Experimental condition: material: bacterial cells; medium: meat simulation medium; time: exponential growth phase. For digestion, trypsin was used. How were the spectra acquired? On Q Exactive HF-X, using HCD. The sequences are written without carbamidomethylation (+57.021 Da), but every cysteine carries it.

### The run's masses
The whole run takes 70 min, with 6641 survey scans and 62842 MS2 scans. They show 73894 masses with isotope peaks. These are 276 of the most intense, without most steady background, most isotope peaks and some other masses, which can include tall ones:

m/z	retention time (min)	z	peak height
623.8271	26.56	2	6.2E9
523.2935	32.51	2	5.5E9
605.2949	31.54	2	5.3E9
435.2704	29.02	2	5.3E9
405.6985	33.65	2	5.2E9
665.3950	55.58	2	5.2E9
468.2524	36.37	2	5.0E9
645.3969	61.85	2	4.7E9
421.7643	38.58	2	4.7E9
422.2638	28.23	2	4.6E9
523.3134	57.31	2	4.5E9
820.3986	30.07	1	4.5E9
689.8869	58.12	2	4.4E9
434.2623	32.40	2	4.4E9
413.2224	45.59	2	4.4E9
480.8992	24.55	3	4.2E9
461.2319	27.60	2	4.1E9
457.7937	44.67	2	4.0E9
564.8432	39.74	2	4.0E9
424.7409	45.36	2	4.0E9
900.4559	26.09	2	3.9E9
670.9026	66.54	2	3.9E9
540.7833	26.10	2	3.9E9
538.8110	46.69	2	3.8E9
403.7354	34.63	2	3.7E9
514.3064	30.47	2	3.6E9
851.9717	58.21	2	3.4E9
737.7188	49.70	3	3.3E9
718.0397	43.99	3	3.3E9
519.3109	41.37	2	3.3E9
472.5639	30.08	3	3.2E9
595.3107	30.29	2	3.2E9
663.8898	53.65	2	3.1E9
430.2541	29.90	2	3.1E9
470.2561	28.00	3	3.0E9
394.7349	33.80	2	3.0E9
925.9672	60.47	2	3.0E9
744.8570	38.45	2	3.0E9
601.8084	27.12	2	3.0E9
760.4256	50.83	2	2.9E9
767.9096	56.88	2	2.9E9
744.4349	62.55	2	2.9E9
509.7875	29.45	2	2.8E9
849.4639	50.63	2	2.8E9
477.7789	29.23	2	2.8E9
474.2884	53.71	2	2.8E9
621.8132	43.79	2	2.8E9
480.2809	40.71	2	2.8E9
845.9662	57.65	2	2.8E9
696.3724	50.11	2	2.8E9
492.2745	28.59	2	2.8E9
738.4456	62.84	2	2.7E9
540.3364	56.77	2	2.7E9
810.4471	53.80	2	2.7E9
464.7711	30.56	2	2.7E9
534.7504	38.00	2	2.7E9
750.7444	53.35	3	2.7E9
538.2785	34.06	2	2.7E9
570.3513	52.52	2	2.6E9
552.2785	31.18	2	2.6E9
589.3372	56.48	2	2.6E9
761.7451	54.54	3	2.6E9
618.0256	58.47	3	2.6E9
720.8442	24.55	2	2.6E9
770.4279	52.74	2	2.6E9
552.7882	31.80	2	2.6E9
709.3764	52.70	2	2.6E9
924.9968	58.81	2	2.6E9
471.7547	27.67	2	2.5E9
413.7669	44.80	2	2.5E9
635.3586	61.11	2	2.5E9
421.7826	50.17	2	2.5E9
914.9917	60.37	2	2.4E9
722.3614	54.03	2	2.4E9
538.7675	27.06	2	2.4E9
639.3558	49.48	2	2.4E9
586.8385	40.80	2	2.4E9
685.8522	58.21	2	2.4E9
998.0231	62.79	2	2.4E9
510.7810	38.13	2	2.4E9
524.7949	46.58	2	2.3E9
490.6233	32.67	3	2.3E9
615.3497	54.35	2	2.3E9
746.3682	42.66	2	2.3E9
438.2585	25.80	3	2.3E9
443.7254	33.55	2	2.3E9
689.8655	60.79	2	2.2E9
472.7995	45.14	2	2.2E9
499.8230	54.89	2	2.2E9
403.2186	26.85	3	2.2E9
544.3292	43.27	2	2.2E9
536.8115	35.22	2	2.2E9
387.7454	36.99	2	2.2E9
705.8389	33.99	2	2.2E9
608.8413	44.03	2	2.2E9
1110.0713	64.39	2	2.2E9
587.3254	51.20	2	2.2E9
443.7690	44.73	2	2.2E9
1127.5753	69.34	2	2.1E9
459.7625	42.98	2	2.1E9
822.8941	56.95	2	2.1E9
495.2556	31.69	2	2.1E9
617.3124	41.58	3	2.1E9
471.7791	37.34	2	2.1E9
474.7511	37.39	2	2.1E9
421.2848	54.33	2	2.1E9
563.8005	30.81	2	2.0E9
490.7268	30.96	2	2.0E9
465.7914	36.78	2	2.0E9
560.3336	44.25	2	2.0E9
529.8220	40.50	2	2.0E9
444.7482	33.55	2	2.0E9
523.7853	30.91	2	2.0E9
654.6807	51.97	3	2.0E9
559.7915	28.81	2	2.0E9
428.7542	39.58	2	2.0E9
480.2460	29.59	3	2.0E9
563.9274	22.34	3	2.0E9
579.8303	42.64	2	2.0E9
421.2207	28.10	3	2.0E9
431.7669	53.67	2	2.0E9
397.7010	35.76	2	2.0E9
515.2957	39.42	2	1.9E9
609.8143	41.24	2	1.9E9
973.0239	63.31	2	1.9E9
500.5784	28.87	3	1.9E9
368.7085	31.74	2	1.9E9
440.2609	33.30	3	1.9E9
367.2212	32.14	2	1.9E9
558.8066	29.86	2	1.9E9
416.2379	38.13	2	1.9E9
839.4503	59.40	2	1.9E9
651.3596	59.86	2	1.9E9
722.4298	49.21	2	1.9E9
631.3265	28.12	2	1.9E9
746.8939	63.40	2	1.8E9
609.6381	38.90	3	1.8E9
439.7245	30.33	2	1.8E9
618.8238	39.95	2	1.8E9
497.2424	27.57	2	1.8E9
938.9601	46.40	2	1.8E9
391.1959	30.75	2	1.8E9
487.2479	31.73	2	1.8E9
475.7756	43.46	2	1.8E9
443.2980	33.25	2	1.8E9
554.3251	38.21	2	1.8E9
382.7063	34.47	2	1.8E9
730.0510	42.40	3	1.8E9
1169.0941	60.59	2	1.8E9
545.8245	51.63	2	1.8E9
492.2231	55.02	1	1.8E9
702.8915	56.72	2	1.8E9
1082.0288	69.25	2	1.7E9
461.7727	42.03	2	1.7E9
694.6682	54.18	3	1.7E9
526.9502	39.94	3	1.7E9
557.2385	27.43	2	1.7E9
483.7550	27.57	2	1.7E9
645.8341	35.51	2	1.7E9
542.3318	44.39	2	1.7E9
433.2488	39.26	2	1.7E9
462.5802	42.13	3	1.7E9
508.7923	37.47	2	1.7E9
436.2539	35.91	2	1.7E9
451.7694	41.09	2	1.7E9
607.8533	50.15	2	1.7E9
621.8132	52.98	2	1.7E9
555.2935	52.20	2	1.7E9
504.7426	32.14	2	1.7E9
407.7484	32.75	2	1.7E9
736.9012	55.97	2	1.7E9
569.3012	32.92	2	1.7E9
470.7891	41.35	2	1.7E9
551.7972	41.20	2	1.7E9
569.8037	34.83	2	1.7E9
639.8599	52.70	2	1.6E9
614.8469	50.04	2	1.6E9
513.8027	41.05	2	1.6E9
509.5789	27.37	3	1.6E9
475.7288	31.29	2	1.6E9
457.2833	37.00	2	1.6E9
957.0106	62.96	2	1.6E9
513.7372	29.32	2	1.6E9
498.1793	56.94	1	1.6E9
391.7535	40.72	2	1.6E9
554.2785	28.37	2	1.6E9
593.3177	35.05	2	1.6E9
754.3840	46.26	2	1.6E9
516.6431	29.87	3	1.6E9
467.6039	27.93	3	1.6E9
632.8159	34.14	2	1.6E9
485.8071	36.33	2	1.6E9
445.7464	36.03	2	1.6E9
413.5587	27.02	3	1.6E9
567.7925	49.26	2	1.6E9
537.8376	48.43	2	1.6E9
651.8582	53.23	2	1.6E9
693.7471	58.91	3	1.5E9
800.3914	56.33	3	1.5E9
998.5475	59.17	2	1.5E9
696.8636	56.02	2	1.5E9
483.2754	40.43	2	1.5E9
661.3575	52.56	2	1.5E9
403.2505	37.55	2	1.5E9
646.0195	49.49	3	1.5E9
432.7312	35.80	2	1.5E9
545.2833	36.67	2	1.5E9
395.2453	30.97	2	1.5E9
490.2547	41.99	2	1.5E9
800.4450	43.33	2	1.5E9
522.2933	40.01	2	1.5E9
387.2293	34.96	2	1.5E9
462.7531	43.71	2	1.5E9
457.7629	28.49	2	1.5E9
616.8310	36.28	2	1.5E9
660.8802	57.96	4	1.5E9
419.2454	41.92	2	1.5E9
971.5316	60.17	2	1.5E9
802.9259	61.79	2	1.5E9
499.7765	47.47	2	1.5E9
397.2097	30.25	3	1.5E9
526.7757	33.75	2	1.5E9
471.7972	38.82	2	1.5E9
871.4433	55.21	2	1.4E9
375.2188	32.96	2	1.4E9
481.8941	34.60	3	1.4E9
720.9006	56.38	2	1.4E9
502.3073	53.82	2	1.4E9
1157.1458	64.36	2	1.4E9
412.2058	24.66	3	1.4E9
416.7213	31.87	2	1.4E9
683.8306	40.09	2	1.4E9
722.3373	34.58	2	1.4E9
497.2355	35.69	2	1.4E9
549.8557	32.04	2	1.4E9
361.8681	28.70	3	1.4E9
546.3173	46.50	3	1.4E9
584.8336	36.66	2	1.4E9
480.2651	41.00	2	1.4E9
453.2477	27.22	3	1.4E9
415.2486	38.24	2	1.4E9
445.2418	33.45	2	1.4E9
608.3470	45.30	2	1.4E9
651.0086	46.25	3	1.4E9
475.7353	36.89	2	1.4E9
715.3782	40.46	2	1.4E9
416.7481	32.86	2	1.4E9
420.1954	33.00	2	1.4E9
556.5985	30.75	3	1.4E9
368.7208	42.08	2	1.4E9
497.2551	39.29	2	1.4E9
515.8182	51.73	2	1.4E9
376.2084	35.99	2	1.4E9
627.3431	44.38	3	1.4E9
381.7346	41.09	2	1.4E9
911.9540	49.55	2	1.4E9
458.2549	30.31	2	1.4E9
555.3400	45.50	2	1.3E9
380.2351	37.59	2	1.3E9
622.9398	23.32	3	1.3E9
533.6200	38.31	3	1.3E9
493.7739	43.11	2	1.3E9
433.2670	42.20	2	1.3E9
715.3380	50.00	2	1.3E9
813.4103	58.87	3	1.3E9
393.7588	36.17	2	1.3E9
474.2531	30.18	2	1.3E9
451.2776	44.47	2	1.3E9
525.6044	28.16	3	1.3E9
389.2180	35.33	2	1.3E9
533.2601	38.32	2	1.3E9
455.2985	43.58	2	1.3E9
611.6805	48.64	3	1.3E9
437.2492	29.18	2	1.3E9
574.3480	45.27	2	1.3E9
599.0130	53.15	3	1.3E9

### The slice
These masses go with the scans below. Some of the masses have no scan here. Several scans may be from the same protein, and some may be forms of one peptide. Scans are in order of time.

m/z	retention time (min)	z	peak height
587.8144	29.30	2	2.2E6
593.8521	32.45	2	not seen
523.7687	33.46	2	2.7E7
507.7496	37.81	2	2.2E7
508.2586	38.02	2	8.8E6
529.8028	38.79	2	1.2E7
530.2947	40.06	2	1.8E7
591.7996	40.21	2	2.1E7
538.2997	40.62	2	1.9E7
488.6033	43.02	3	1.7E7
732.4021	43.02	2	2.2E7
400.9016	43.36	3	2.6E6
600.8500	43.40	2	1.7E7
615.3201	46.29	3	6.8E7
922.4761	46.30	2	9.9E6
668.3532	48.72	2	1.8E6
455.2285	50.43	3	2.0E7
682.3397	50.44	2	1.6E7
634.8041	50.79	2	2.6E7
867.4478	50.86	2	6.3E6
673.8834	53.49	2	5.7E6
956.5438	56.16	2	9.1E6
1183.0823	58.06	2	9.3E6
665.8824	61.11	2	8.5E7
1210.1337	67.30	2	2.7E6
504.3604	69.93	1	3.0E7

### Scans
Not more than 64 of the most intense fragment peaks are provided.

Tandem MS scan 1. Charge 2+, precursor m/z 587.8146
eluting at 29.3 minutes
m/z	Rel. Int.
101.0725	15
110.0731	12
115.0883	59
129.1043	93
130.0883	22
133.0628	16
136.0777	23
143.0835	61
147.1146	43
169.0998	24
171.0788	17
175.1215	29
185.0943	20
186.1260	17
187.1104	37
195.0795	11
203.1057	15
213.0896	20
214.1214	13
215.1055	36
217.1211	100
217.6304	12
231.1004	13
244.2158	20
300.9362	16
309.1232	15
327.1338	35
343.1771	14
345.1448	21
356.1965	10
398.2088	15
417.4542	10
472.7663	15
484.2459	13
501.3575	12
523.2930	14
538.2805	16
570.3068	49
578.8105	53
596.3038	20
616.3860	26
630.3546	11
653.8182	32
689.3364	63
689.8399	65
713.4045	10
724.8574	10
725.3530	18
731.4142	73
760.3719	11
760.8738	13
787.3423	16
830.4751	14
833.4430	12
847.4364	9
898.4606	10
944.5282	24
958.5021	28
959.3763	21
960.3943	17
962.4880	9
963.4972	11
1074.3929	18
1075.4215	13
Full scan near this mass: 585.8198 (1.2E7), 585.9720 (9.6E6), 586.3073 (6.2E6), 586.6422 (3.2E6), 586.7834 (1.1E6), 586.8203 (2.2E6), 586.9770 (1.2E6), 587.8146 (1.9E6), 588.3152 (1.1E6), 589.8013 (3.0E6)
Ion assignments: 147.11 = y1, 501.36 = y4, 616.39 = y5, 731.41 = y6, 944.53 = y8, 472.77 = y8²⁺, 523.29 = y9²⁺, 231.10 = b2, 345.14 = b3, 129.10 = y1-H2O, 130.09 = y1-NH3, 713.40 = y6-H2O, 213.09 = b2-H2O, 327.13 = b3-H2O, 203.11 = a2, 578.81 = prec-H2O²⁺
Best candidate: ETNVDDVVRK (secure)
From: Sugar ABC transporter ATP-binding protein (RAK27_09705, A0AAW9JWE7)

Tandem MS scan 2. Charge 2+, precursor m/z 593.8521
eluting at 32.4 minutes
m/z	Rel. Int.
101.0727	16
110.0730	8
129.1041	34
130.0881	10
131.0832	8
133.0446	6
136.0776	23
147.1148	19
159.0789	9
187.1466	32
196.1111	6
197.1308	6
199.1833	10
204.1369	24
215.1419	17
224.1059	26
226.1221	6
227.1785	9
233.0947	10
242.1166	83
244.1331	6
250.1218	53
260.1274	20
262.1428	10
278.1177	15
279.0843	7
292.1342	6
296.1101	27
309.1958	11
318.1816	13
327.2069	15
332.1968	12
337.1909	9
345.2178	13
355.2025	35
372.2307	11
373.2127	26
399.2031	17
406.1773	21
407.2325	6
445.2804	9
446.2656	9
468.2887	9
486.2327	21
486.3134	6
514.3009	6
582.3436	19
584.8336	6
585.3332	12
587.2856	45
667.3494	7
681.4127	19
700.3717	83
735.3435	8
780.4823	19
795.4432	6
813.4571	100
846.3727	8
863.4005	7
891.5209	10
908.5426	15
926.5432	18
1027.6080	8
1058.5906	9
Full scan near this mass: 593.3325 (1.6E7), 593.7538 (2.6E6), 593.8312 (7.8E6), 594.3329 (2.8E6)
Ion assignments: 147.11 = y1, 204.14 = y2, 318.18 = y3, 1058.59 = y10, 244.13 = b2, 129.10 = y1-H2O, 130.09 = y1-NH3, 926.54 = y9-NH3, 226.12 = b2-H2O, 585.33 = prec-NH3²⁺, 101.07 = imm(Q)
Best candidate: KDQGTILINGK (probable)
From: Sugar ABC transporter ATP-binding protein (RAK27_09705, A0AAW9JWE7)

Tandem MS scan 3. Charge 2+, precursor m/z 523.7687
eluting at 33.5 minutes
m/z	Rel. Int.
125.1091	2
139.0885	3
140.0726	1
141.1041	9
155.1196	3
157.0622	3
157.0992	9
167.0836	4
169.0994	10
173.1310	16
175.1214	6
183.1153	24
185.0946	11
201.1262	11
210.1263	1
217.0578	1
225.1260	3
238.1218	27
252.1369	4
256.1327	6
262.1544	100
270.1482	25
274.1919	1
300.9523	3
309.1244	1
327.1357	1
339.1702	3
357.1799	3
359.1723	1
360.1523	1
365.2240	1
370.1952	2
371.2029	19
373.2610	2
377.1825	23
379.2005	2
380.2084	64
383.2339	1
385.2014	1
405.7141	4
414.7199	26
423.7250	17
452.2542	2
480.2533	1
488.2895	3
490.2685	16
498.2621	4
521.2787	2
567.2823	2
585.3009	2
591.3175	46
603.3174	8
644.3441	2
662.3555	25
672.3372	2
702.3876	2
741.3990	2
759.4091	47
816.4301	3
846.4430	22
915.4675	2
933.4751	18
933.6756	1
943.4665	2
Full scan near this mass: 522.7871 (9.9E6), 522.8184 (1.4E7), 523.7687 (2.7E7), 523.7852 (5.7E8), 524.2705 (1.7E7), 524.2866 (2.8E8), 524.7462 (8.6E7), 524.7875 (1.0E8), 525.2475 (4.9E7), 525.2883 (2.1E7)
Against scan 1, the neutral mass is about 128.09 Da lighter. Moved by the same mass: that scan's y4 to 373.26 (y3 here), y5 to 488.29 (y4 here), y6 to 603.32 (y5 here), y8 to 816.43 (y7 here).
Ion assignments: 175.12 = y1, 274.19 = y2, 373.26 = y3, 488.29 = y4, 603.32 = y5, 702.39 = y6, 816.43 = y7, 327.14 = b3-H2O
Best candidate: ETNVDDVVR (probable)
From: Sugar ABC transporter ATP-binding protein (RAK27_09705, A0AAW9JWE7)

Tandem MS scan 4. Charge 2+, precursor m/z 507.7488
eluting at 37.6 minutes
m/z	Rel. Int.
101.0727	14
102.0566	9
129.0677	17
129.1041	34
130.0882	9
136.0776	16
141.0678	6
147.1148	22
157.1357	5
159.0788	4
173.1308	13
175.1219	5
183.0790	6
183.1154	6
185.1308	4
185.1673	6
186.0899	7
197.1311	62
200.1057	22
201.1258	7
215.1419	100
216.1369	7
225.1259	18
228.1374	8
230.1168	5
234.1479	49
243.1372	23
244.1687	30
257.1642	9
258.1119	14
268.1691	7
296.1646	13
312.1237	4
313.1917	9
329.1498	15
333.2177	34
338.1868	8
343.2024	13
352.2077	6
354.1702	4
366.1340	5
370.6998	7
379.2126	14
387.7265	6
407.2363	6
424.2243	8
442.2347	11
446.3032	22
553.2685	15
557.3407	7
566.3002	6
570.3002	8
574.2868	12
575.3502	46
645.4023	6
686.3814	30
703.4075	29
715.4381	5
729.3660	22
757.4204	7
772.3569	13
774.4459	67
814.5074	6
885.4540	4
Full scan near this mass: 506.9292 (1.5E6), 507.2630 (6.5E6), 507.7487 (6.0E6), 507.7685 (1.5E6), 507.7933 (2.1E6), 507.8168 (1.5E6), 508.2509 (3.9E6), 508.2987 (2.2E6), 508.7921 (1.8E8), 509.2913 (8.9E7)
Ion assignments: 147.11 = y1, 244.17 = y2, 407.24 = y3, 570.30 = y4, 772.36 = y6, 885.45 = y7, 243.14 = b2, 129.10 = y1-H2O, 130.09 = y1-NH3, 553.27 = y4-NH3, 225.13 = b2-H2O, 102.06 = a1, 215.14 = a2, 366.13 = int SDY, 136.08 = imm(Y)
Best candidate: EISDYYPK (probable); ELSDYYPK (outside chance)
From: Sugar ABC transporter ATP-binding protein (RAK27_09705, A0AAW9JWE7)

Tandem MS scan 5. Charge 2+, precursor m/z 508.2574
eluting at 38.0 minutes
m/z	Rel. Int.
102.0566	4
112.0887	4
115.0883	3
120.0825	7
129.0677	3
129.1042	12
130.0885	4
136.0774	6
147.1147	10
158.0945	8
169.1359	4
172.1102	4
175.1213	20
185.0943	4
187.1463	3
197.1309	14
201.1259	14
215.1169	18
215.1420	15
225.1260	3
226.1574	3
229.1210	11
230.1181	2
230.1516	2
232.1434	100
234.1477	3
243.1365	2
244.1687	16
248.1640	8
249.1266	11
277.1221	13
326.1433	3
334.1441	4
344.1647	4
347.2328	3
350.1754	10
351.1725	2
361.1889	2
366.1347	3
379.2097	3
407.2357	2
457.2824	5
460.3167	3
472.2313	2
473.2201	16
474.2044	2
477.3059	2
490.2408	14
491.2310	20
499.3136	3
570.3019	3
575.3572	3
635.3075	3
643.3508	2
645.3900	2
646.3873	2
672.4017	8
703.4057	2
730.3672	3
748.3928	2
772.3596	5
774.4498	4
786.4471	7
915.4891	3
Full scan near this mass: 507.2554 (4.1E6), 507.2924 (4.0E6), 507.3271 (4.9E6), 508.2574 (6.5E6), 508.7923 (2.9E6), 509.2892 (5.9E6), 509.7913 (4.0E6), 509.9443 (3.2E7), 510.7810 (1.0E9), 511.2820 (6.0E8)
Ion assignments: 147.11 = y1, 244.17 = y2, 407.24 = y3, 570.30 = y4, 772.36 = y6, 243.14 = b2, 129.10 = y1-H2O, 130.09 = y1-NH3, 226.16 = y2-H2O, 225.13 = b2-H2O, 102.06 = a1, 215.14 = a2, 136.08 = imm(Y)
Best candidate: EISDYYPK as its M+1 isotope (favoured); ELSDYYPK as its M+1 isotope (outside chance)
From: Sugar ABC transporter ATP-binding protein (RAK27_09705, A0AAW9JWE7), if the peptide is right

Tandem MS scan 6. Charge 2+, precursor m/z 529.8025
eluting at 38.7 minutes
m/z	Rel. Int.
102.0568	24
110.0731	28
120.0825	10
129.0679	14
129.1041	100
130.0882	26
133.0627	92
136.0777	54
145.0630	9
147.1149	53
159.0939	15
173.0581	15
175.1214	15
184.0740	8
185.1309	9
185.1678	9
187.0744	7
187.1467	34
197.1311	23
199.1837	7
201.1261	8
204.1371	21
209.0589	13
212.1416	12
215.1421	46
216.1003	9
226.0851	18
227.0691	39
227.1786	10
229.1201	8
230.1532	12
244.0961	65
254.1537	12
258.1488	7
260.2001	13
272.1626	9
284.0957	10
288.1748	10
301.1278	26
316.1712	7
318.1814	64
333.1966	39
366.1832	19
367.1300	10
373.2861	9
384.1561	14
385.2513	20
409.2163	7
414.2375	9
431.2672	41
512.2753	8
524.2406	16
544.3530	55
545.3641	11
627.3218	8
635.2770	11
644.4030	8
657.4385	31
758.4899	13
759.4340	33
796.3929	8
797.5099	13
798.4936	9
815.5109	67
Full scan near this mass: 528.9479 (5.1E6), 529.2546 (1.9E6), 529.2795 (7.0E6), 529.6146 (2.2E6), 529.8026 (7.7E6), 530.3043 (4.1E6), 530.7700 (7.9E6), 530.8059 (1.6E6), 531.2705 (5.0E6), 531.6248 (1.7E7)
Against scan 2, the neutral mass is about 128.10 Da lighter. The peaks in common include that scan's y1, y2 and y3.
Ion assignments: 147.11 = y1, 204.14 = y2, 318.18 = y3, 431.27 = y4, 544.35 = y5, 657.44 = y6, 758.49 = y7, 815.51 = y8, 244.10 = b2, 129.10 = y1-H2O, 130.09 = y1-NH3, 414.24 = y4-NH3, 226.09 = b2-H2O, 227.07 = b2-NH3, 384.16 = b4-H2O, 216.10 = a2, 254.15 = int GTI-H2O, 272.16 = int GTI, 385.25 = int GTIL
Best candidate: DQGTILINGK (secure)
From: Sugar ABC transporter ATP-binding protein (RAK27_09705, A0AAW9JWE7)

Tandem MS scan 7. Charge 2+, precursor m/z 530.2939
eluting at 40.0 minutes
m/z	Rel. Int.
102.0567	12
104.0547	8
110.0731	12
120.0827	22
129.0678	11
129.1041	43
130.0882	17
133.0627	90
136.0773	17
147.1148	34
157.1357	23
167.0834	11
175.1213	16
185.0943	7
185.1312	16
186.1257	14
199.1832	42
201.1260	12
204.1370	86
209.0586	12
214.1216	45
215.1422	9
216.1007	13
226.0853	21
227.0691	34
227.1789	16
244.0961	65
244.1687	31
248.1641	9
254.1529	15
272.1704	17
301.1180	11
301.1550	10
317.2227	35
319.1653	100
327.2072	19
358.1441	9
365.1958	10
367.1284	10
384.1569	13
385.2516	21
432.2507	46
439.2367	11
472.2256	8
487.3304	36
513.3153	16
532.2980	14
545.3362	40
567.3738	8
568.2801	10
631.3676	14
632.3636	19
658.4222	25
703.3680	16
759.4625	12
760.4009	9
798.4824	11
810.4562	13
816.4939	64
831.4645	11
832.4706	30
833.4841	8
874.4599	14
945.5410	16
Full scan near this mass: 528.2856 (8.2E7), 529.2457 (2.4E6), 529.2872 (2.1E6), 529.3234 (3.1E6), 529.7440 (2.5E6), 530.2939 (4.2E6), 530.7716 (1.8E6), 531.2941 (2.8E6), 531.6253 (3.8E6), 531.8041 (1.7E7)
Compared with scan 6, this peptide measures about 0.98 Da heavier. Recurring here: that scan's b2, y1 and y2. Moved by the same mass: that scan's y3 to 319.17, y4 to 432.25, y5 to 545.34, y6 to 658.42, y8 to 816.49.
Ion assignments: 147.11 = y1, 204.14 = y2, 319.17 = y3, 432.25 = y4, 545.34 = y5, 658.42 = y6, 816.49 = y8, 244.10 = b2, 301.12 = b3, 129.10 = y1-H2O, 130.09 = y1-NH3, 186.13 = y2-H2O, 301.16 = y3-H2O, 798.48 = y8-H2O, 226.09 = b2-H2O, 227.07 = b2-NH3, 384.16 = b4-H2O, 216.10 = a2, 199.18 = int IL-CO, 215.14 = int TI, 227.18 = int IL, 385.25 = int GTIL
Best candidate: DQGTILIN(+0.98)GK (secure)
From: Sugar ABC transporter ATP-binding protein (RAK27_09705, A0AAW9JWE7)

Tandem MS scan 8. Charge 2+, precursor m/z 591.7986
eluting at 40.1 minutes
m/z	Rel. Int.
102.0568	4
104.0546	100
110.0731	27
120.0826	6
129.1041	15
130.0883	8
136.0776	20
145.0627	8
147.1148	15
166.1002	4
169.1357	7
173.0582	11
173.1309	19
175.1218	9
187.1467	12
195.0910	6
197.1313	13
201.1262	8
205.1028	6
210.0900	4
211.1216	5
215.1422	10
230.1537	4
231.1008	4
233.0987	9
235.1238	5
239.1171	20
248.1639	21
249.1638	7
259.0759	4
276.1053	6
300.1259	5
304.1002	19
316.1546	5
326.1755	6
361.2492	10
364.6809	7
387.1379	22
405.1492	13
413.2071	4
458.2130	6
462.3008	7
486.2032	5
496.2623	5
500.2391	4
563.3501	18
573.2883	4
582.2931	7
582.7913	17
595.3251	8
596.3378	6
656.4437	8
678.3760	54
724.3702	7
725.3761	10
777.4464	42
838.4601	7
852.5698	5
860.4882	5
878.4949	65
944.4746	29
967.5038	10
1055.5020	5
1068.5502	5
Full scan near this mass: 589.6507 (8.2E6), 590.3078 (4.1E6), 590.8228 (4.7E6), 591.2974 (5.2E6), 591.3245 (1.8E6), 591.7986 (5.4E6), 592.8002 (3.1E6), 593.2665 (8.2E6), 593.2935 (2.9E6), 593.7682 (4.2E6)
Ion assignments: 147.11 = y1, 248.16 = y2, 361.25 = y3, 462.30 = y4, 563.35 = y5, 678.38 = y6, 777.45 = y7, 878.49 = y8, 173.06 = b2, 304.10 = b3, 405.15 = b4, 129.10 = y1-H2O, 130.09 = y1-NH3, 230.15 = y2-H2O, 860.49 = y8-H2O, 496.26 = y9-H2O²⁺, 387.14 = b4-H2O, 486.20 = b5-H2O, 145.06 = a2, 276.11 = a3, 582.29 = prec-H2O²⁺, 173.13 = int TV-CO, 187.15 = int TL-CO, 197.13 = int TL-H2O, 201.13 = int TV, 205.10 = int MT-CO, 215.14 = int TL, 233.10 = int MT, 316.15 = int TVD, 104.05 = imm(M), 582.79 = prec-H2O²⁺+i
Best candidate: DGMTVDTTLTK as its M+1 isotope (secure)
From: Sugar ABC transporter ATP-binding protein (RAK27_09705, A0AAW9JWE7)

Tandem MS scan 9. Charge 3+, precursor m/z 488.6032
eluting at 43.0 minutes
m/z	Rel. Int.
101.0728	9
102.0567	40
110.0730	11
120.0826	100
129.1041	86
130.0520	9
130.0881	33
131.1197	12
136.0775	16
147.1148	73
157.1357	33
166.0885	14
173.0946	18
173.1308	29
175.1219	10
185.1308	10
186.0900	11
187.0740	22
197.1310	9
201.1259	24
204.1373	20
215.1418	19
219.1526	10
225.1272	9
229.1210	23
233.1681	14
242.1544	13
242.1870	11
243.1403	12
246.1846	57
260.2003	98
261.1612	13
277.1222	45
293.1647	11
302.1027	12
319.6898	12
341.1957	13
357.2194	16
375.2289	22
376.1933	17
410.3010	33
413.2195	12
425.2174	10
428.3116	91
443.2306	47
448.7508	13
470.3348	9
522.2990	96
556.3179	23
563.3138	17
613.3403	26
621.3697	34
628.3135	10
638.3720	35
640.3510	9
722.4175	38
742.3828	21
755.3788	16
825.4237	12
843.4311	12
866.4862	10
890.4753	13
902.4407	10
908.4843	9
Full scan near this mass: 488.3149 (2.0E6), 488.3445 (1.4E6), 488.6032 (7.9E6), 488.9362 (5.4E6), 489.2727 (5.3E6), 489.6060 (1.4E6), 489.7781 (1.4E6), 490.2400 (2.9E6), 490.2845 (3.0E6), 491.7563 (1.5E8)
Ion assignments: 147.11 = y1, 246.18 = y2, 375.23 = y3, 522.30 = y4, 621.37 = y5, 722.42 = y6, 908.48 = y8, 443.23 = b4, 556.32 = b5, 613.34 = b6, 742.38 = b7, 843.43 = b8, 129.10 = y1-H2O, 130.09 = y1-NH3, 357.22 = y3-H2O, 890.48 = y8-H2O, 425.22 = b4-H2O, 825.42 = b8-H2O, 376.19 = int VFE, 102.06 = imm(E), 120.08 = imm(F)
Best candidate: KNAEIGETVFEVK (secure)
From: Sugar ABC transporter ATP-binding protein (RAK27_09705, A0AAW9JWE7)

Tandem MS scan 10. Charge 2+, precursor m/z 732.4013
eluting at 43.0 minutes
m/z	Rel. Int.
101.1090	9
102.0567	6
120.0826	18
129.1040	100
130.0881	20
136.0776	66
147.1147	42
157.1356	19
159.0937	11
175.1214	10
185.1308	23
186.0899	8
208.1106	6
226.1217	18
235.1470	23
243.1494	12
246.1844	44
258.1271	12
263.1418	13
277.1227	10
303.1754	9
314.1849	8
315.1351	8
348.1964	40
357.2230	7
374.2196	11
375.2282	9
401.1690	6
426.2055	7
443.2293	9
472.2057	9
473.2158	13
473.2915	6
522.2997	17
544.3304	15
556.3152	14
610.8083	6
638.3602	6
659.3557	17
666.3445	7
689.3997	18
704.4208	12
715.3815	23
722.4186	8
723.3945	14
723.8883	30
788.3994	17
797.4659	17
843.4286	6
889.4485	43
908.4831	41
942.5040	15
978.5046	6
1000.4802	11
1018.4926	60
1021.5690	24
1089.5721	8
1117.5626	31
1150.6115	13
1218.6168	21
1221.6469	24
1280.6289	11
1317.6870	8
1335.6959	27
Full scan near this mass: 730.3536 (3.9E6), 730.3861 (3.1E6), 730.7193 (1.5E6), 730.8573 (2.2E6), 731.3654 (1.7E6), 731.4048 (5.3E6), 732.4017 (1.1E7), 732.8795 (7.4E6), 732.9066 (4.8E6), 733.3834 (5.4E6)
Same neutral mass as scan 9, at another charge and at about the same time. The peaks in common include that scan's b5, b8, y1, y2, y3, y4, y6 and y8.
Ion assignments: 147.11 = y1, 246.18 = y2, 375.23 = y3, 522.30 = y4, 722.42 = y6, 908.48 = y8, 1021.57 = y9, 1150.61 = y10, 1221.65 = y11, 1335.70 = y12, 243.15 = b2, 314.18 = b3, 443.23 = b4, 556.32 = b5, 843.43 = b8, 942.50 = b9, 1089.57 = b10, 1218.62 = b11, 1317.69 = b12, 129.10 = y1-H2O, 130.09 = y1-NH3, 226.12 = b2-NH3, 426.21 = b4-NH3, 101.11 = a1, 723.39 = prec-H2O²⁺, 723.89 = prec-NH3²⁺, 315.14 = int NAE, 102.06 = imm(E), 120.08 = imm(F)
Best candidate: KNAEIGETVFEVK (secure)
From: Sugar ABC transporter ATP-binding protein (RAK27_09705, A0AAW9JWE7)
Probably mixed in: ALYVETEDAVQAR/2 at m/z 732.88, with 175.12 = y1, 185.13 = b2, 348.20 = b3, 374.22 = y3, 473.29 = y4, 544.33 = y5, 659.36 = y6, 788.40 = y7, 889.45 = y8, 1018.49 = y9, 1117.56 = y10, 1280.63 = y11

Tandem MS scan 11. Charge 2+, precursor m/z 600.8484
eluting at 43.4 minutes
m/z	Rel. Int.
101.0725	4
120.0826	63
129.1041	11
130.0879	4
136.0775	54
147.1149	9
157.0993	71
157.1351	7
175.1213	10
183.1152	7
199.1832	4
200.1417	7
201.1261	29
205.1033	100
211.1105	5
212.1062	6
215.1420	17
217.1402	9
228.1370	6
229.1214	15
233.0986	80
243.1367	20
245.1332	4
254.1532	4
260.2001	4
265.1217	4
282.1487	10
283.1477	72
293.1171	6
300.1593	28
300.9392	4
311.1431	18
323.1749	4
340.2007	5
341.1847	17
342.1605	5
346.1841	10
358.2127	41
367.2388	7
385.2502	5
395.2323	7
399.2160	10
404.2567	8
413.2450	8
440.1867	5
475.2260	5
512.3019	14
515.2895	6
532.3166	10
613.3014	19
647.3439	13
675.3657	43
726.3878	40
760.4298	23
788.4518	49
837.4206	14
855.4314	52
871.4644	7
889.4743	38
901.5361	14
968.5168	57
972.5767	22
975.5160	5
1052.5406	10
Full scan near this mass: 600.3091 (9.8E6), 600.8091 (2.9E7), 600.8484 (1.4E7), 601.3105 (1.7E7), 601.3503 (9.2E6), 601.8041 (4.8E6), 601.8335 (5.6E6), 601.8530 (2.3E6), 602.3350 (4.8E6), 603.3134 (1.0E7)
Ion assignments: 175.12 = y1, 399.22 = y3, 512.30 = y4, 675.37 = y5, 788.45 = y6, 901.54 = y7, 972.58 = y8, 229.12 = b2, 300.16 = b3, 413.25 = b4, 211.11 = b2-H2O, 282.15 = b3-H2O, 395.23 = b4-H2O, 201.13 = a2, 385.25 = a4, 136.08 = imm(Y)
Best candidate: EVAIIYISHR (secure)
From: Sugar ABC transporter ATP-binding protein (RAK27_09705, A0AAW9JWE7)
Probably mixed in: FYELDQGSIK/2 at m/z 600.31, with 147.11 = y1, 260.20 = y2, 311.14 = b2, 404.26 = y4, 440.19 = b3, 532.32 = y5, 647.34 = y6, 760.43 = y7, 889.47 = y8, 1052.54 = y9

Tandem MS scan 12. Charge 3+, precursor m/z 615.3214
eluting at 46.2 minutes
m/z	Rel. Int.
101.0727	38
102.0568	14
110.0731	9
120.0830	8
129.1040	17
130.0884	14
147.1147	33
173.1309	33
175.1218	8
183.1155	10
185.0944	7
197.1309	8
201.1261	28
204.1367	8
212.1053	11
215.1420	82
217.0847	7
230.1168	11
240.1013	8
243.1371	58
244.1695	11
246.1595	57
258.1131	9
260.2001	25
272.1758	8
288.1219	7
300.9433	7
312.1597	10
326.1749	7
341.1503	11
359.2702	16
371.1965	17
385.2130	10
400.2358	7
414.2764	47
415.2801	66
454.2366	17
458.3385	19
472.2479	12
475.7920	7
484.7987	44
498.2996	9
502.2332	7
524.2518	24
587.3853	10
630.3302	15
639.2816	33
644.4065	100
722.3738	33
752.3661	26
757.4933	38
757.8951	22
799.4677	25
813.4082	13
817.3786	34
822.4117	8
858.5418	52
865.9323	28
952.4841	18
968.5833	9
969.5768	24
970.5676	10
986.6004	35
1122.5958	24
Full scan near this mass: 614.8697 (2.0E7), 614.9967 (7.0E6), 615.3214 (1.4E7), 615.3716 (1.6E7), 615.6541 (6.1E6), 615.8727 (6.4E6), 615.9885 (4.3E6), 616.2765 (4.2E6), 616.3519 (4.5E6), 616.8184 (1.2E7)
Ion assignments: 175.12 = y1, 246.16 = y2, 524.25 = y4, 639.28 = y5, 752.37 = y6, 952.48 = y8, 1122.60 = y10, 630.33 = y11²⁺, 722.37 = y13²⁺, 757.90 = y14²⁺, 822.41 = y15²⁺, 865.93 = y16²⁺, 201.13 = b2, 813.41 = y15-H2O²⁺, 183.12 = b2-H2O, 312.16 = b3-H2O, 173.13 = a2, 288.12 = int SEA, 102.06 = imm(E), 110.07 = imm(H)
Best candidate: LSEAPSHGLSIIDYDAR (secure)
From: Sporulation initiation inhibitor protein Soj (RAK27_13055, A0AAW9K4C1)

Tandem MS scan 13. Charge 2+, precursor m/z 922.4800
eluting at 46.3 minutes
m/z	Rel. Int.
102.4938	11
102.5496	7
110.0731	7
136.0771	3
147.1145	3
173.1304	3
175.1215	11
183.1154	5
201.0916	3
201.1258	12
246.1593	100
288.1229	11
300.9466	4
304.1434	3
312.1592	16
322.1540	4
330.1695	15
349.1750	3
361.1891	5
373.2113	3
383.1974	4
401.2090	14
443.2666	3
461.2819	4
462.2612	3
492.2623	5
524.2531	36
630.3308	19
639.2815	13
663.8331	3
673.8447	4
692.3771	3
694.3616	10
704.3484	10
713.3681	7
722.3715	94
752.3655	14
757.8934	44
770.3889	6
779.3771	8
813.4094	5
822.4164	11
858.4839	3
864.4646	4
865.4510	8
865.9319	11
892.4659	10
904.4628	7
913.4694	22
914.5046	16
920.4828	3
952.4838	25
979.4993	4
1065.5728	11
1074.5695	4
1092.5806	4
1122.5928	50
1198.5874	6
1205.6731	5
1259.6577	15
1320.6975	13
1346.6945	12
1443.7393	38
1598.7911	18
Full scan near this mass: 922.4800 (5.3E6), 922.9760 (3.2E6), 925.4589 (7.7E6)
Same neutral mass as scan 12, in a different charge state and at about the same time. Recurring here: scan 12's y6, y8, y10, y11²⁺, y13²⁺, y14²⁺, y15²⁺ and y16²⁺.
Ion assignments: 175.12 = y1, 246.16 = y2, 361.19 = y3, 524.25 = y4, 639.28 = y5, 752.37 = y6, 865.45 = y7, 952.48 = y8, 1065.57 = y9, 1122.59 = y10, 1259.66 = y11, 630.33 = y11²⁺, 1346.69 = y12, 673.84 = y12²⁺, 1443.74 = y13, 722.37 = y13²⁺, 757.89 = y14²⁺, 822.42 = y15²⁺, 865.93 = y16²⁺, 201.13 = b2, 330.17 = b3, 401.21 = b4, 779.38 = b8, 892.47 = b9, 979.50 = b10, 1092.58 = b11, 1205.67 = b12, 1320.70 = b13, 1598.79 = b15, 713.37 = y13-H2O²⁺, 813.41 = y15-H2O²⁺, 183.12 = b2-H2O, 312.16 = b3-H2O, 383.20 = b4-H2O, 704.35 = b7-H2O, 1074.57 = b11-H2O, 173.13 = a2, 373.21 = a4, 864.46 = a9, 913.47 = prec-H2O²⁺, 201.09 = int EA, 288.12 = int SEA, 304.14 = int PSH-H2O, 322.15 = int PSH, 492.26 = int PSHGL, 110.07 = imm(H), 136.08 = imm(Y)
Best candidate: LSEAPSHGLSIIDYDAR (secure)
From: Sporulation initiation inhibitor protein Soj (RAK27_13055, A0AAW9K4C1)

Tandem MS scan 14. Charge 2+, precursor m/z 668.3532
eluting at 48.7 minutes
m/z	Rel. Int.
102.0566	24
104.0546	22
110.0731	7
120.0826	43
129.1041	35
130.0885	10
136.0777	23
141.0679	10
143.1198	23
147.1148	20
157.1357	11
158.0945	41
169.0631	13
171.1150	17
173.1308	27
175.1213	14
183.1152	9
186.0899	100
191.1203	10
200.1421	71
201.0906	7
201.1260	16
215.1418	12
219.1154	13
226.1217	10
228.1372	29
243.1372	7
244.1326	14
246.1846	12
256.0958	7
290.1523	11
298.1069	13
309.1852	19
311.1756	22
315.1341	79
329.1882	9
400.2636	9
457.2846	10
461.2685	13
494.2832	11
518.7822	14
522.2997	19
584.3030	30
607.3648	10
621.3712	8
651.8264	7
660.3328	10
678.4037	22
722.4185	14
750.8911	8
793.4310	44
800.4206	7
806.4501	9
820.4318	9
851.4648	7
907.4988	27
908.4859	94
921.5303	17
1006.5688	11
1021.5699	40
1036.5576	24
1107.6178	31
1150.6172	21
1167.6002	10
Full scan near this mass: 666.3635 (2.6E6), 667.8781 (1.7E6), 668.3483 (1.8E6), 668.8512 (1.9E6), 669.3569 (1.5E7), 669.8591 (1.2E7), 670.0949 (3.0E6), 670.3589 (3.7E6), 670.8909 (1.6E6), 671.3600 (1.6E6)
Against scan 9, this peptide measures about 128.10 Da lighter. Recurring here: scan 9's y1, y2, y4, y5, y6 and y8. Shifted by that mass: scan 9's b4 to 315.13 (b3 here).
Ion assignments: 147.11 = y1, 246.18 = y2, 522.30 = y4, 621.37 = y5, 722.42 = y6, 851.46 = y7, 908.49 = y8, 1021.57 = y9, 1150.62 = y10, 186.09 = b2, 315.13 = b3, 129.10 = y1-H2O, 130.09 = y1-NH3, 169.06 = b2-NH3, 298.11 = b3-NH3, 158.09 = a2, 102.06 = imm(E), 120.08 = imm(F)
Best candidate: NAEIGETVFEVK (secure)
From: Sugar ABC transporter ATP-binding protein (RAK27_09705, A0AAW9JWE7)
Probably mixed in: NITVTTTFGPGVK/2 at m/z 667.88, with 228.14 = b2, 329.19 = b3, 400.26 = y4, 457.28 = y5, 806.45 = y8, 907.50 = y9, 1006.57 = y10, 1107.62 = y11

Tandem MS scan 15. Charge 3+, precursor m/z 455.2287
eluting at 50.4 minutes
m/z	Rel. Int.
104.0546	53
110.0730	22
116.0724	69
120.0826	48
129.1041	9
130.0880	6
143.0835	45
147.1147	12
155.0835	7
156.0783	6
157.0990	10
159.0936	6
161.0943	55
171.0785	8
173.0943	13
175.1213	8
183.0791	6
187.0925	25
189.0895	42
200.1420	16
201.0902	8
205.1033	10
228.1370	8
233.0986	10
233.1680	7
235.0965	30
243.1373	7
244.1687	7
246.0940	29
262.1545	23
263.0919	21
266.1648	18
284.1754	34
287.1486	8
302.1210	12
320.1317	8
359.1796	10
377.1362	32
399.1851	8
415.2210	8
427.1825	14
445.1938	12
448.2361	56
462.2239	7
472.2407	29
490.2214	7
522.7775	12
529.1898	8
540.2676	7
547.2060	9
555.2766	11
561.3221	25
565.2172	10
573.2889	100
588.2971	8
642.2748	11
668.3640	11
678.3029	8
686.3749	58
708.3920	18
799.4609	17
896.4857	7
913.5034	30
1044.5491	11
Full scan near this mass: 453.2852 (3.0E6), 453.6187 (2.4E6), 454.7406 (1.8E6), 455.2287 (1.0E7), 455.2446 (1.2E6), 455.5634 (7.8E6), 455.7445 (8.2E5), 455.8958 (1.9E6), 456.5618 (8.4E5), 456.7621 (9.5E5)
Ion assignments: 147.11 = y1, 284.18 = y2, 415.22 = y3, 472.24 = y4, 573.29 = y5, 287.15 = y5²⁺, 686.37 = y6, 799.46 = y7, 913.50 = y8, 1044.55 = y9, 522.78 = y9²⁺, 588.30 = y10²⁺, 189.09 = b2, 320.13 = b3, 565.22 = b5, 678.30 = b6, 129.10 = y1-H2O, 130.09 = y1-NH3, 266.16 = y2-H2O, 555.28 = y5-H2O, 668.36 = y6-H2O, 896.49 = y8-NH3, 171.08 = b2-H2O, 302.12 = b3-H2O, 547.21 = b5-H2O, 161.09 = a2, 200.14 = int NI-CO, 205.10 = int TM-CO, 228.14 = int NI, 233.10 = int TM, 235.10 = int MM-CO, 246.09 = int MN, 263.09 = int MM, 359.18 = int MNI, 377.14 = int MMN, 427.18 = int TGMH, 490.22 = int MMNI, 104.05 = imm(M), 110.07 = imm(H)
Best candidate: STMMNILTGMHK (secure)
From: Sugar ABC transporter ATP-binding protein (RAK27_09705, A0AAW9JWE7)

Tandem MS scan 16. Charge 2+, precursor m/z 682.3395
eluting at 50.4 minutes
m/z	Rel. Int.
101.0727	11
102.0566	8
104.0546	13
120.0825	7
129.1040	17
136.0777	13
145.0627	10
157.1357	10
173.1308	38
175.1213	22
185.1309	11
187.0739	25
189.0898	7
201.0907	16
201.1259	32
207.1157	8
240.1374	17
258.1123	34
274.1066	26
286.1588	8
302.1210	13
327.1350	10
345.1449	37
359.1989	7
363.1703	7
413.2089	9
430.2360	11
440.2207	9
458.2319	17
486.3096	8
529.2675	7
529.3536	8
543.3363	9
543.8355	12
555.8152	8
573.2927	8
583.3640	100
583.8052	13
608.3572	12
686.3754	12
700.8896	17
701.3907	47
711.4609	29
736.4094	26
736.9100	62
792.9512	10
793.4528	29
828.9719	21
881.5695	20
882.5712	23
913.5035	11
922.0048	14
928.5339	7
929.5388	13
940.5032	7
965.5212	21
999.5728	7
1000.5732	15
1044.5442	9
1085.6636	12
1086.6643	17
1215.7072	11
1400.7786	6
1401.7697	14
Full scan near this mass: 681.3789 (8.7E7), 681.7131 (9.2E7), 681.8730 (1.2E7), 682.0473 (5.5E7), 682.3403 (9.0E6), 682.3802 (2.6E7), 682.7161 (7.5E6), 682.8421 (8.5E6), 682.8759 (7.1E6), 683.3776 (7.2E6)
Same neutral mass as scan 15, at another charge and at about the same time. Shared peaks include scan 15's b2, y5, y6, y8 and y9.
Ion assignments: 573.29 = y5, 686.38 = y6, 913.50 = y8, 1044.54 = y9, 189.09 = b2, 129.10 = y1-H2O, 302.12 = b3-H2O, 104.05 = imm(M)
Best candidate: STMMNILTGMHK (probable)
From: Sugar ABC transporter ATP-binding protein (RAK27_09705, A0AAW9JWE7)

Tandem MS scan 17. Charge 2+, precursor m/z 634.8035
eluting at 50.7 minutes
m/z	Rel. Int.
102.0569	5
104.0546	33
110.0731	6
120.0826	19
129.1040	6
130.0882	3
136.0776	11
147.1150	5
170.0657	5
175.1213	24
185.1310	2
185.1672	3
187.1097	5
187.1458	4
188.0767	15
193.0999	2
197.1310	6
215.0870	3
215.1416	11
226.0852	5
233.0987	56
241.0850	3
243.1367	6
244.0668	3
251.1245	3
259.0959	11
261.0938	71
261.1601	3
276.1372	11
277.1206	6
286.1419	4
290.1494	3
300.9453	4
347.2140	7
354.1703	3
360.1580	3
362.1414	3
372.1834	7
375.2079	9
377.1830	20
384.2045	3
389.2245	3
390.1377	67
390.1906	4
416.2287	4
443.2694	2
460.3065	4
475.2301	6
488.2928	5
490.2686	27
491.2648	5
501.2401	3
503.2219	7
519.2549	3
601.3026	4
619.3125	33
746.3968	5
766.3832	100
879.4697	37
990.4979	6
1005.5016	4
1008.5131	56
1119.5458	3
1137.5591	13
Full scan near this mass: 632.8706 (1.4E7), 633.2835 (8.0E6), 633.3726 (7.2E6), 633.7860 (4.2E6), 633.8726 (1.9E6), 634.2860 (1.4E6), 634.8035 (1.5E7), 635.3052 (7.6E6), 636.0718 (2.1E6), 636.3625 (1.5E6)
Ion assignments: 175.12 = y1, 290.15 = y2, 377.18 = y3, 490.27 = y4, 619.31 = y5, 766.38 = y6, 879.47 = y7, 1008.51 = y8, 1137.56 = y9, 261.09 = b2, 390.14 = b3, 503.22 = b4, 360.16 = y3-NH3, 601.30 = y5-H2O, 990.50 = y8-H2O, 1119.55 = y9-H2O, 233.10 = a2, 362.14 = a3, 475.23 = a4, 215.14 = int EI-CO, 241.09 = int EE-H2O, 243.14 = int EI, 259.10 = int EE, 277.12 = int FE, 354.17 = int EEI-H2O, 372.18 = int EEI, 519.25 = int EEIF, 102.06 = imm(E), 104.05 = imm(M), 120.08 = imm(F)
Best candidate: MEEIFEISDR (secure)
From: Sugar ABC transporter ATP-binding protein (RAK27_09705, A0AAW9JWE7)

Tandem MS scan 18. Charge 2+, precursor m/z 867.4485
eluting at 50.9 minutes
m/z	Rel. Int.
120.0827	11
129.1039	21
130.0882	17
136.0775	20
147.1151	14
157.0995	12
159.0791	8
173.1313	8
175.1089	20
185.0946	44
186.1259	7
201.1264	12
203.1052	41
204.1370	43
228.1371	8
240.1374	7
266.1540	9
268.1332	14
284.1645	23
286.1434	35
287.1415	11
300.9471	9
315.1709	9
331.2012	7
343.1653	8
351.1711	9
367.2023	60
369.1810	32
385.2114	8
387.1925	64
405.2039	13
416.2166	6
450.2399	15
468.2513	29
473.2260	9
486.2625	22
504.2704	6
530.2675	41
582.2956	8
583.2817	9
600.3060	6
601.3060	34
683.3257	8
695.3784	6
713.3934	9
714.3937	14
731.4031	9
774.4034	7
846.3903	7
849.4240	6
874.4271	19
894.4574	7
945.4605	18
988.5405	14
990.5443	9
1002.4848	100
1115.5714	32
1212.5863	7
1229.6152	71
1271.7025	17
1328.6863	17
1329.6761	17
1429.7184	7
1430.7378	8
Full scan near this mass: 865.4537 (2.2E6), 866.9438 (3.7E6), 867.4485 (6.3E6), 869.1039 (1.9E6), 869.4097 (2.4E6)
Ion assignments: 147.12 = y1, 204.14 = y2, 367.20 = y3, 530.27 = y4, 601.31 = y5, 714.39 = y6, 874.43 = y7, 945.46 = y8, 1002.48 = y9, 1115.57 = y10, 1229.62 = y11, 1328.69 = y12, 203.11 = b2, 405.20 = b4, 504.27 = b5, 731.40 = b7, 129.10 = y1-H2O, 130.09 = y1-NH3, 186.13 = y2-H2O, 1212.59 = y11-NH3, 185.09 = b2-H2O, 286.14 = b3-H2O, 387.19 = b4-H2O, 486.26 = b5-H2O, 600.31 = b6-H2O, 713.39 = b7-H2O, 175.11 = a2, 173.13 = int TV-CO, 201.13 = int TV, 228.14 = int NL, 315.17 = int TVN, 416.22 = int TTVN, 136.08 = imm(Y)
Best candidate: TTTTVNLGACLAYYGK as its M+1 isotope (secure)
From: Sporulation initiation inhibitor protein Soj (RAK27_13055, A0AAW9K4C1)

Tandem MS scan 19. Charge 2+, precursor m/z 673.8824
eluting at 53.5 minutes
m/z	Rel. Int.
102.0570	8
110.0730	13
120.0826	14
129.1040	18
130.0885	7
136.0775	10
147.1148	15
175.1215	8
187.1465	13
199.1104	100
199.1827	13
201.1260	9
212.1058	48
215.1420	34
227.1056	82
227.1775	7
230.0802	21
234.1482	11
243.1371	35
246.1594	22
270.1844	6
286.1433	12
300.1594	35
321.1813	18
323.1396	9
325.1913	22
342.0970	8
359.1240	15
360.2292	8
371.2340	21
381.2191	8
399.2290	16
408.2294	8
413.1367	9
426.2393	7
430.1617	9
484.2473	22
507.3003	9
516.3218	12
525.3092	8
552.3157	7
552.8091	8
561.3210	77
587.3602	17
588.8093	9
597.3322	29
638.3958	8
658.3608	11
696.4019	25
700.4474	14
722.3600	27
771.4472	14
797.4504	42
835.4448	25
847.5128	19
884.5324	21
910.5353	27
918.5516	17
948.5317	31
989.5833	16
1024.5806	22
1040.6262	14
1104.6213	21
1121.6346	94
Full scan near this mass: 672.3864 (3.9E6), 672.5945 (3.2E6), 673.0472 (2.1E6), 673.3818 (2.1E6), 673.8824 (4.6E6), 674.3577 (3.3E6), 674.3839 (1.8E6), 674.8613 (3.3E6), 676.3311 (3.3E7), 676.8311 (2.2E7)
Ion assignments: 175.12 = y1, 246.16 = y2, 722.36 = y6, 835.44 = y7, 948.53 = y8, 1104.62 = y10, 243.14 = b2, 300.16 = b3, 399.23 = b4, 658.36 = y6-CH4SO, 771.45 = y7-CH4SO, 884.53 = y8-CH4SO, 1040.63 = y10-CH4SO, 381.22 = b4-H2O, 215.14 = a2, 371.23 = a4, 270.18 = int GVL, 286.14 = int EGV, 102.06 = imm(E)
Best candidate: IEGVLLTM(+15.99)LDAR (secure)
From: Sporulation initiation inhibitor protein Soj (RAK27_13055, A0AAW9K4C1)
Probably mixed in: DNEAAFLAGVAAAK/2 at m/z 674.36, with 147.11 = y1, 230.08 = b2, 359.12 = b3, 360.23 = y4, 430.16 = b4, 516.32 = y6, 587.36 = y7, 700.45 = y8, 847.51 = y9, 918.55 = y10

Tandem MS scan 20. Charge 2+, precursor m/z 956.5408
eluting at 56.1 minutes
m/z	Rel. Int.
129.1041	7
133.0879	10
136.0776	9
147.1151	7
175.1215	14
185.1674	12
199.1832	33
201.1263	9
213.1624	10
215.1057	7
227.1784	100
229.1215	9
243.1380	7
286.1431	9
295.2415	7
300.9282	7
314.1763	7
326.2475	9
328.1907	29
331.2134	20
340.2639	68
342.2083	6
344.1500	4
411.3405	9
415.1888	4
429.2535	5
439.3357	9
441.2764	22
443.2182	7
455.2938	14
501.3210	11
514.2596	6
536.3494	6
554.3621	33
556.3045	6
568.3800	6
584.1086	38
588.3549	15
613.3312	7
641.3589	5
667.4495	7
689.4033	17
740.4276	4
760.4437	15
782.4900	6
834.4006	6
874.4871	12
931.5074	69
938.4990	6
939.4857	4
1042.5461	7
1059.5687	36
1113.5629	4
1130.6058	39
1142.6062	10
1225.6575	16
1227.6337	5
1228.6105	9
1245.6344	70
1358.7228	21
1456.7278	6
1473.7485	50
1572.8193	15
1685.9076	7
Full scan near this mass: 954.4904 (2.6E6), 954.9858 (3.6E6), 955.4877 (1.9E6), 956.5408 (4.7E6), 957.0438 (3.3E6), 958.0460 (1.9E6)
Ion assignments: 175.12 = y1, 331.21 = y3, 501.32 = y5, 588.35 = y6, 689.40 = y7, 760.44 = y8, 874.49 = y9, 931.51 = y10, 1059.57 = y11, 1130.61 = y12, 1245.63 = y13, 1358.72 = y14, 1473.75 = y15, 1572.82 = y16, 1685.91 = y17, 227.18 = b2, 340.26 = b3, 439.34 = b4, 554.36 = b5, 667.45 = b6, 1042.55 = y11-NH3, 1227.63 = y13-H2O, 1228.61 = y13-NH3, 1456.73 = y15-NH3, 536.35 = b5-H2O, 199.18 = a2, 411.34 = a4, 185.17 = int LV-CO, 201.13 = int DI-CO, 213.16 = int LV, 215.11 = int VD, 229.12 = int DI, 326.25 = int LLV, 328.19 = int LVD, 344.15 = int DID, 415.19 = int DIDA, 441.28 = int LLVD, 443.22 = int VDID
Best candidate: ILLVDIDAQGNATSGLGVR (secure)
From: Sporulation initiation inhibitor protein Soj (RAK27_13055, A0AAW9K4C1)

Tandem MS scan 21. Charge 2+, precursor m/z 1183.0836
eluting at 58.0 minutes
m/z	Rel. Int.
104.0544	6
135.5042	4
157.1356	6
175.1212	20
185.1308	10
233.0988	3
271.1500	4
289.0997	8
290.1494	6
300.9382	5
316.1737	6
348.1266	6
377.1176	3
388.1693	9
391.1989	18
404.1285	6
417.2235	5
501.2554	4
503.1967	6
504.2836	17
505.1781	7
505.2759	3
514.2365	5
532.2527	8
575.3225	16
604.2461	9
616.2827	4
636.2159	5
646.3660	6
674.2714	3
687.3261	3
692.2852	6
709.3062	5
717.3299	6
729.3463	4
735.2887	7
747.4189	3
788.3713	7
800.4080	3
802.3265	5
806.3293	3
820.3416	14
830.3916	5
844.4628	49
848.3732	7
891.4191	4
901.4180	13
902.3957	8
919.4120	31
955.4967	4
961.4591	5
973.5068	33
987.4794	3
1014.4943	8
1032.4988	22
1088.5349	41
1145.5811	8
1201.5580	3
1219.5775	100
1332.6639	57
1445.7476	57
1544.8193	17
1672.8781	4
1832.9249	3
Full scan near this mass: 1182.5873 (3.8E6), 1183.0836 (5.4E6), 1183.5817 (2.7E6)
Ion assignments: 175.12 = y1, 290.15 = y2, 391.20 = y3, 504.28 = y4, 575.32 = y5, 646.37 = y6, 844.46 = y8, 973.51 = y9, 1088.53 = y10, 1219.58 = y11, 1332.66 = y12, 1445.75 = y13, 1544.82 = y14, 1672.88 = y15, 1832.92 = y16, 185.13 = b2, 316.17 = b3, 417.22 = b4, 532.25 = b5, 692.29 = b6, 820.34 = b7, 919.41 = b8, 1032.50 = b9, 1145.58 = b10, 955.50 = y9-H2O, 1201.56 = y11-H2O, 514.24 = b5-H2O, 674.27 = b6-H2O, 802.33 = b7-H2O, 1014.49 = b9-H2O, 157.14 = a2, 891.42 = a8, 233.10 = int MT, 289.10 = int CQ, 348.13 = int MTD, 377.12 = int TDC, 388.17 = int CQV, 404.13 = int DCQ, 501.26 = int CQVL, 503.20 = int DCQV, 505.18 = int TDCQ, 104.05 = imm(M)
Best candidate: ALMTDCQVLIMDEPTAALTDR as its M+1 isotope (secure)
From: Sugar ABC transporter ATP-binding protein (RAK27_09705, A0AAW9JWE7)

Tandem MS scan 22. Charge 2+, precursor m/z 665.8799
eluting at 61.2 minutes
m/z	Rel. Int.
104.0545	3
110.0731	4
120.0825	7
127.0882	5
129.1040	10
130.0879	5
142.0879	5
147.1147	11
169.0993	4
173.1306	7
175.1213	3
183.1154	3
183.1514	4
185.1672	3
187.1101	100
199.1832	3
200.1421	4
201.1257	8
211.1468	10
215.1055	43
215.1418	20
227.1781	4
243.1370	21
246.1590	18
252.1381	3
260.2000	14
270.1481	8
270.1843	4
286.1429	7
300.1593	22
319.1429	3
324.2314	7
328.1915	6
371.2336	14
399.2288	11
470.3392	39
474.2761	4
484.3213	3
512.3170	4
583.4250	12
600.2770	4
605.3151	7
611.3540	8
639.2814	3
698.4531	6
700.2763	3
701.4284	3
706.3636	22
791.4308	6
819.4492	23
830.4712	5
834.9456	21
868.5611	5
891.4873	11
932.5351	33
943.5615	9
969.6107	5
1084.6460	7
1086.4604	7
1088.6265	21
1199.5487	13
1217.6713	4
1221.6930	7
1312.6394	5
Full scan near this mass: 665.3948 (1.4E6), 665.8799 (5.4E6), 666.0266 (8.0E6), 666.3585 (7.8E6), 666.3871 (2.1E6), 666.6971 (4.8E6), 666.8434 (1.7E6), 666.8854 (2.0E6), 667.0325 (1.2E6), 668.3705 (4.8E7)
Against scan 19, this peptide measures about 16.00 Da lighter. Recurring here: that scan's b2, b3, b4, y1 and y2. Moved by the same mass: that scan's y6 to 706.36, y7 to 819.45, y8 to 932.54, y10 to 1088.63.
Ion assignments: 175.12 = y1, 246.16 = y2, 474.28 = y4, 605.32 = y5, 706.36 = y6, 819.45 = y7, 932.54 = y8, 1088.63 = y10, 1217.67 = y11, 243.14 = b2, 300.16 = b3, 399.23 = b4, 512.32 = b5, 215.14 = a2, 371.23 = a4, 484.32 = a5, 270.18 = int GVL, 286.14 = int EGV, 104.05 = imm(M)
Best candidate: IEGVLLTMLDAR (secure)
From: Sporulation initiation inhibitor protein Soj (RAK27_13055, A0AAW9K4C1)
Probably mixed in: DVISTMQHDTGIDIPLLK/3 at m/z 666.03, with 147.11 = y1, 215.11 = b2, 260.20 = y2, 328.19 = b3, 470.34 = y4, 583.43 = y5, 698.45 = y6, 868.56 = y8, 969.61 = y9, 1221.69 = y11

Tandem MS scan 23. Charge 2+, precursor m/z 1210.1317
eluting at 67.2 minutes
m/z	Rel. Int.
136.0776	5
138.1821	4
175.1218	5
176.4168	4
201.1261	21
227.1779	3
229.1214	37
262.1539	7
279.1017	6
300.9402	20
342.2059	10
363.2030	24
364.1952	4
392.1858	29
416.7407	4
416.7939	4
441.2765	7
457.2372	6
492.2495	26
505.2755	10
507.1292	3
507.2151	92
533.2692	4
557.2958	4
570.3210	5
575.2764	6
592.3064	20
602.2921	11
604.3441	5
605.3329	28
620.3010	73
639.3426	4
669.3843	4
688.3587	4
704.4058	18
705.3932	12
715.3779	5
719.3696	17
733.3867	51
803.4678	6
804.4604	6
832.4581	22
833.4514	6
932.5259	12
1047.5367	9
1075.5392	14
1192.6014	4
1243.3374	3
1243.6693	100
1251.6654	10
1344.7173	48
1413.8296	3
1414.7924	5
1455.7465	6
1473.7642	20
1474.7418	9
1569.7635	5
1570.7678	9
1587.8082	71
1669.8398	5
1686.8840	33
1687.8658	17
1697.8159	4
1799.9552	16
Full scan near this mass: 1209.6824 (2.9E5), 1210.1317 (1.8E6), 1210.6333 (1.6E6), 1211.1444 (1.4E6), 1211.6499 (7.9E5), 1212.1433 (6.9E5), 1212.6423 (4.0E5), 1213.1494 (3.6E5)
Ion assignments: 175.12 = y1, 262.15 = y2, 363.20 = y3, 492.25 = y4, 605.33 = y5, 704.41 = y6, 803.47 = y7, 932.53 = y8, 1047.54 = y9, 1243.67 = y11, 1344.72 = y12, 1473.76 = y13, 1587.81 = y14, 1686.88 = y15, 1799.96 = y16, 229.12 = b2, 392.19 = b3, 507.22 = b4, 620.30 = b5, 733.39 = b6, 832.46 = b7, 1075.54 = b9, 1455.75 = y13-H2O, 1570.77 = y14-NH3, 1669.84 = y15-NH3, 602.29 = b5-H2O, 715.38 = b6-H2O, 201.13 = a2, 364.20 = a3, 592.31 = a5, 705.39 = a6, 804.46 = a7, 227.18 = int IL, 279.10 = int YD, 342.21 = int DIL, 441.28 = int DILV, 505.28 = int IYDI, 639.34 = int PVDEVV, 136.08 = imm(Y)
Best candidate: DIYDILVNETPVDEVVLETSR (secure)
From: Sporulation initiation inhibitor protein Soj (RAK27_13055, A0AAW9K4C1)

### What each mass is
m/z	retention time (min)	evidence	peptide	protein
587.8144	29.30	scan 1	ETNVDDVVRK	Sugar ABC transporter ATP-binding protein (A0AAW9JWE7)
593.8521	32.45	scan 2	KDQGTILINGK	Sugar ABC transporter ATP-binding protein (A0AAW9JWE7)
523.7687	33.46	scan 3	ETNVDDVVR	Sugar ABC transporter ATP-binding protein (A0AAW9JWE7)
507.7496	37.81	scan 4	EISDYYPK	Sugar ABC transporter ATP-binding protein (A0AAW9JWE7)
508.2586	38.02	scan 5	EISDYYPK as its M+1 isotope (uncertain)	Sugar ABC transporter ATP-binding protein (A0AAW9JWE7), if the peptide is right
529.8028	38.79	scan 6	DQGTILINGK	Sugar ABC transporter ATP-binding protein (A0AAW9JWE7)
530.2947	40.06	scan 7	DQGTILIN(+0.98)GK	Sugar ABC transporter ATP-binding protein (A0AAW9JWE7)
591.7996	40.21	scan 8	DGMTVDTTLTK as its M+1 isotope	Sugar ABC transporter ATP-binding protein (A0AAW9JWE7)
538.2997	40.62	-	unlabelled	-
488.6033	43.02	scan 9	KNAEIGETVFEVK	Sugar ABC transporter ATP-binding protein (A0AAW9JWE7)
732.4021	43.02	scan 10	KNAEIGETVFEVK	Sugar ABC transporter ATP-binding protein (A0AAW9JWE7)
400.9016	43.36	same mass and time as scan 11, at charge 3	EVAIIYISHR	Sugar ABC transporter ATP-binding protein (A0AAW9JWE7)
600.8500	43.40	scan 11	EVAIIYISHR	Sugar ABC transporter ATP-binding protein (A0AAW9JWE7)
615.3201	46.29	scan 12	LSEAPSHGLSIIDYDAR	Sporulation initiation inhibitor protein Soj (A0AAW9K4C1)
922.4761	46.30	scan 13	LSEAPSHGLSIIDYDAR	Sporulation initiation inhibitor protein Soj (A0AAW9K4C1)
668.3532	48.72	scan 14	NAEIGETVFEVK	Sugar ABC transporter ATP-binding protein (A0AAW9JWE7)
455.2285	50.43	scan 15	STMMNILTGMHK	Sugar ABC transporter ATP-binding protein (A0AAW9JWE7)
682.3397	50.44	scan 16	STMMNILTGMHK	Sugar ABC transporter ATP-binding protein (A0AAW9JWE7)
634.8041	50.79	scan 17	MEEIFEISDR	Sugar ABC transporter ATP-binding protein (A0AAW9JWE7)
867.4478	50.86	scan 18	TTTTVNLGACLAYYGK as its M+1 isotope	Sporulation initiation inhibitor protein Soj (A0AAW9K4C1)
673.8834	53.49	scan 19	IEGVLLTM(+15.99)LDAR	Sporulation initiation inhibitor protein Soj (A0AAW9K4C1)
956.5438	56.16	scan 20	ILLVDIDAQGNATSGLGVR	Sporulation initiation inhibitor protein Soj (A0AAW9K4C1)
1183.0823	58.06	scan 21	ALMTDCQVLIMDEPTAALTDR as its M+1 isotope	Sugar ABC transporter ATP-binding protein (A0AAW9JWE7)
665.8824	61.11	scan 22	IEGVLLTMLDAR	Sporulation initiation inhibitor protein Soj (A0AAW9K4C1)
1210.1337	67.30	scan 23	DIYDILVNETPVDEVVLETSR	Sporulation initiation inhibitor protein Soj (A0AAW9K4C1)
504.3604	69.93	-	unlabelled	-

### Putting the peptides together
- Scans 1, 2, 3, 4, 6, 7, 8, 9, 10, 11, 14, 15, 16, 17 and 21: 12 peptides of Sugar ABC transporter ATP-binding protein (RAK27_09705, A0AAW9JWE7). These scans cover residues 42-64, 153-173, 189-208, 214-234 and 239-259 of its 493 residues. Scan 5 may belong here too.
- Scans 12, 13, 18, 19, 20, 22 and 23: 5 peptides of Sporulation initiation inhibitor protein Soj (RAK27_13055, A0AAW9K4C1). These scans cover residues 17-32, 34-52, 59-79, 178-189 and 219-235 of its 254 residues.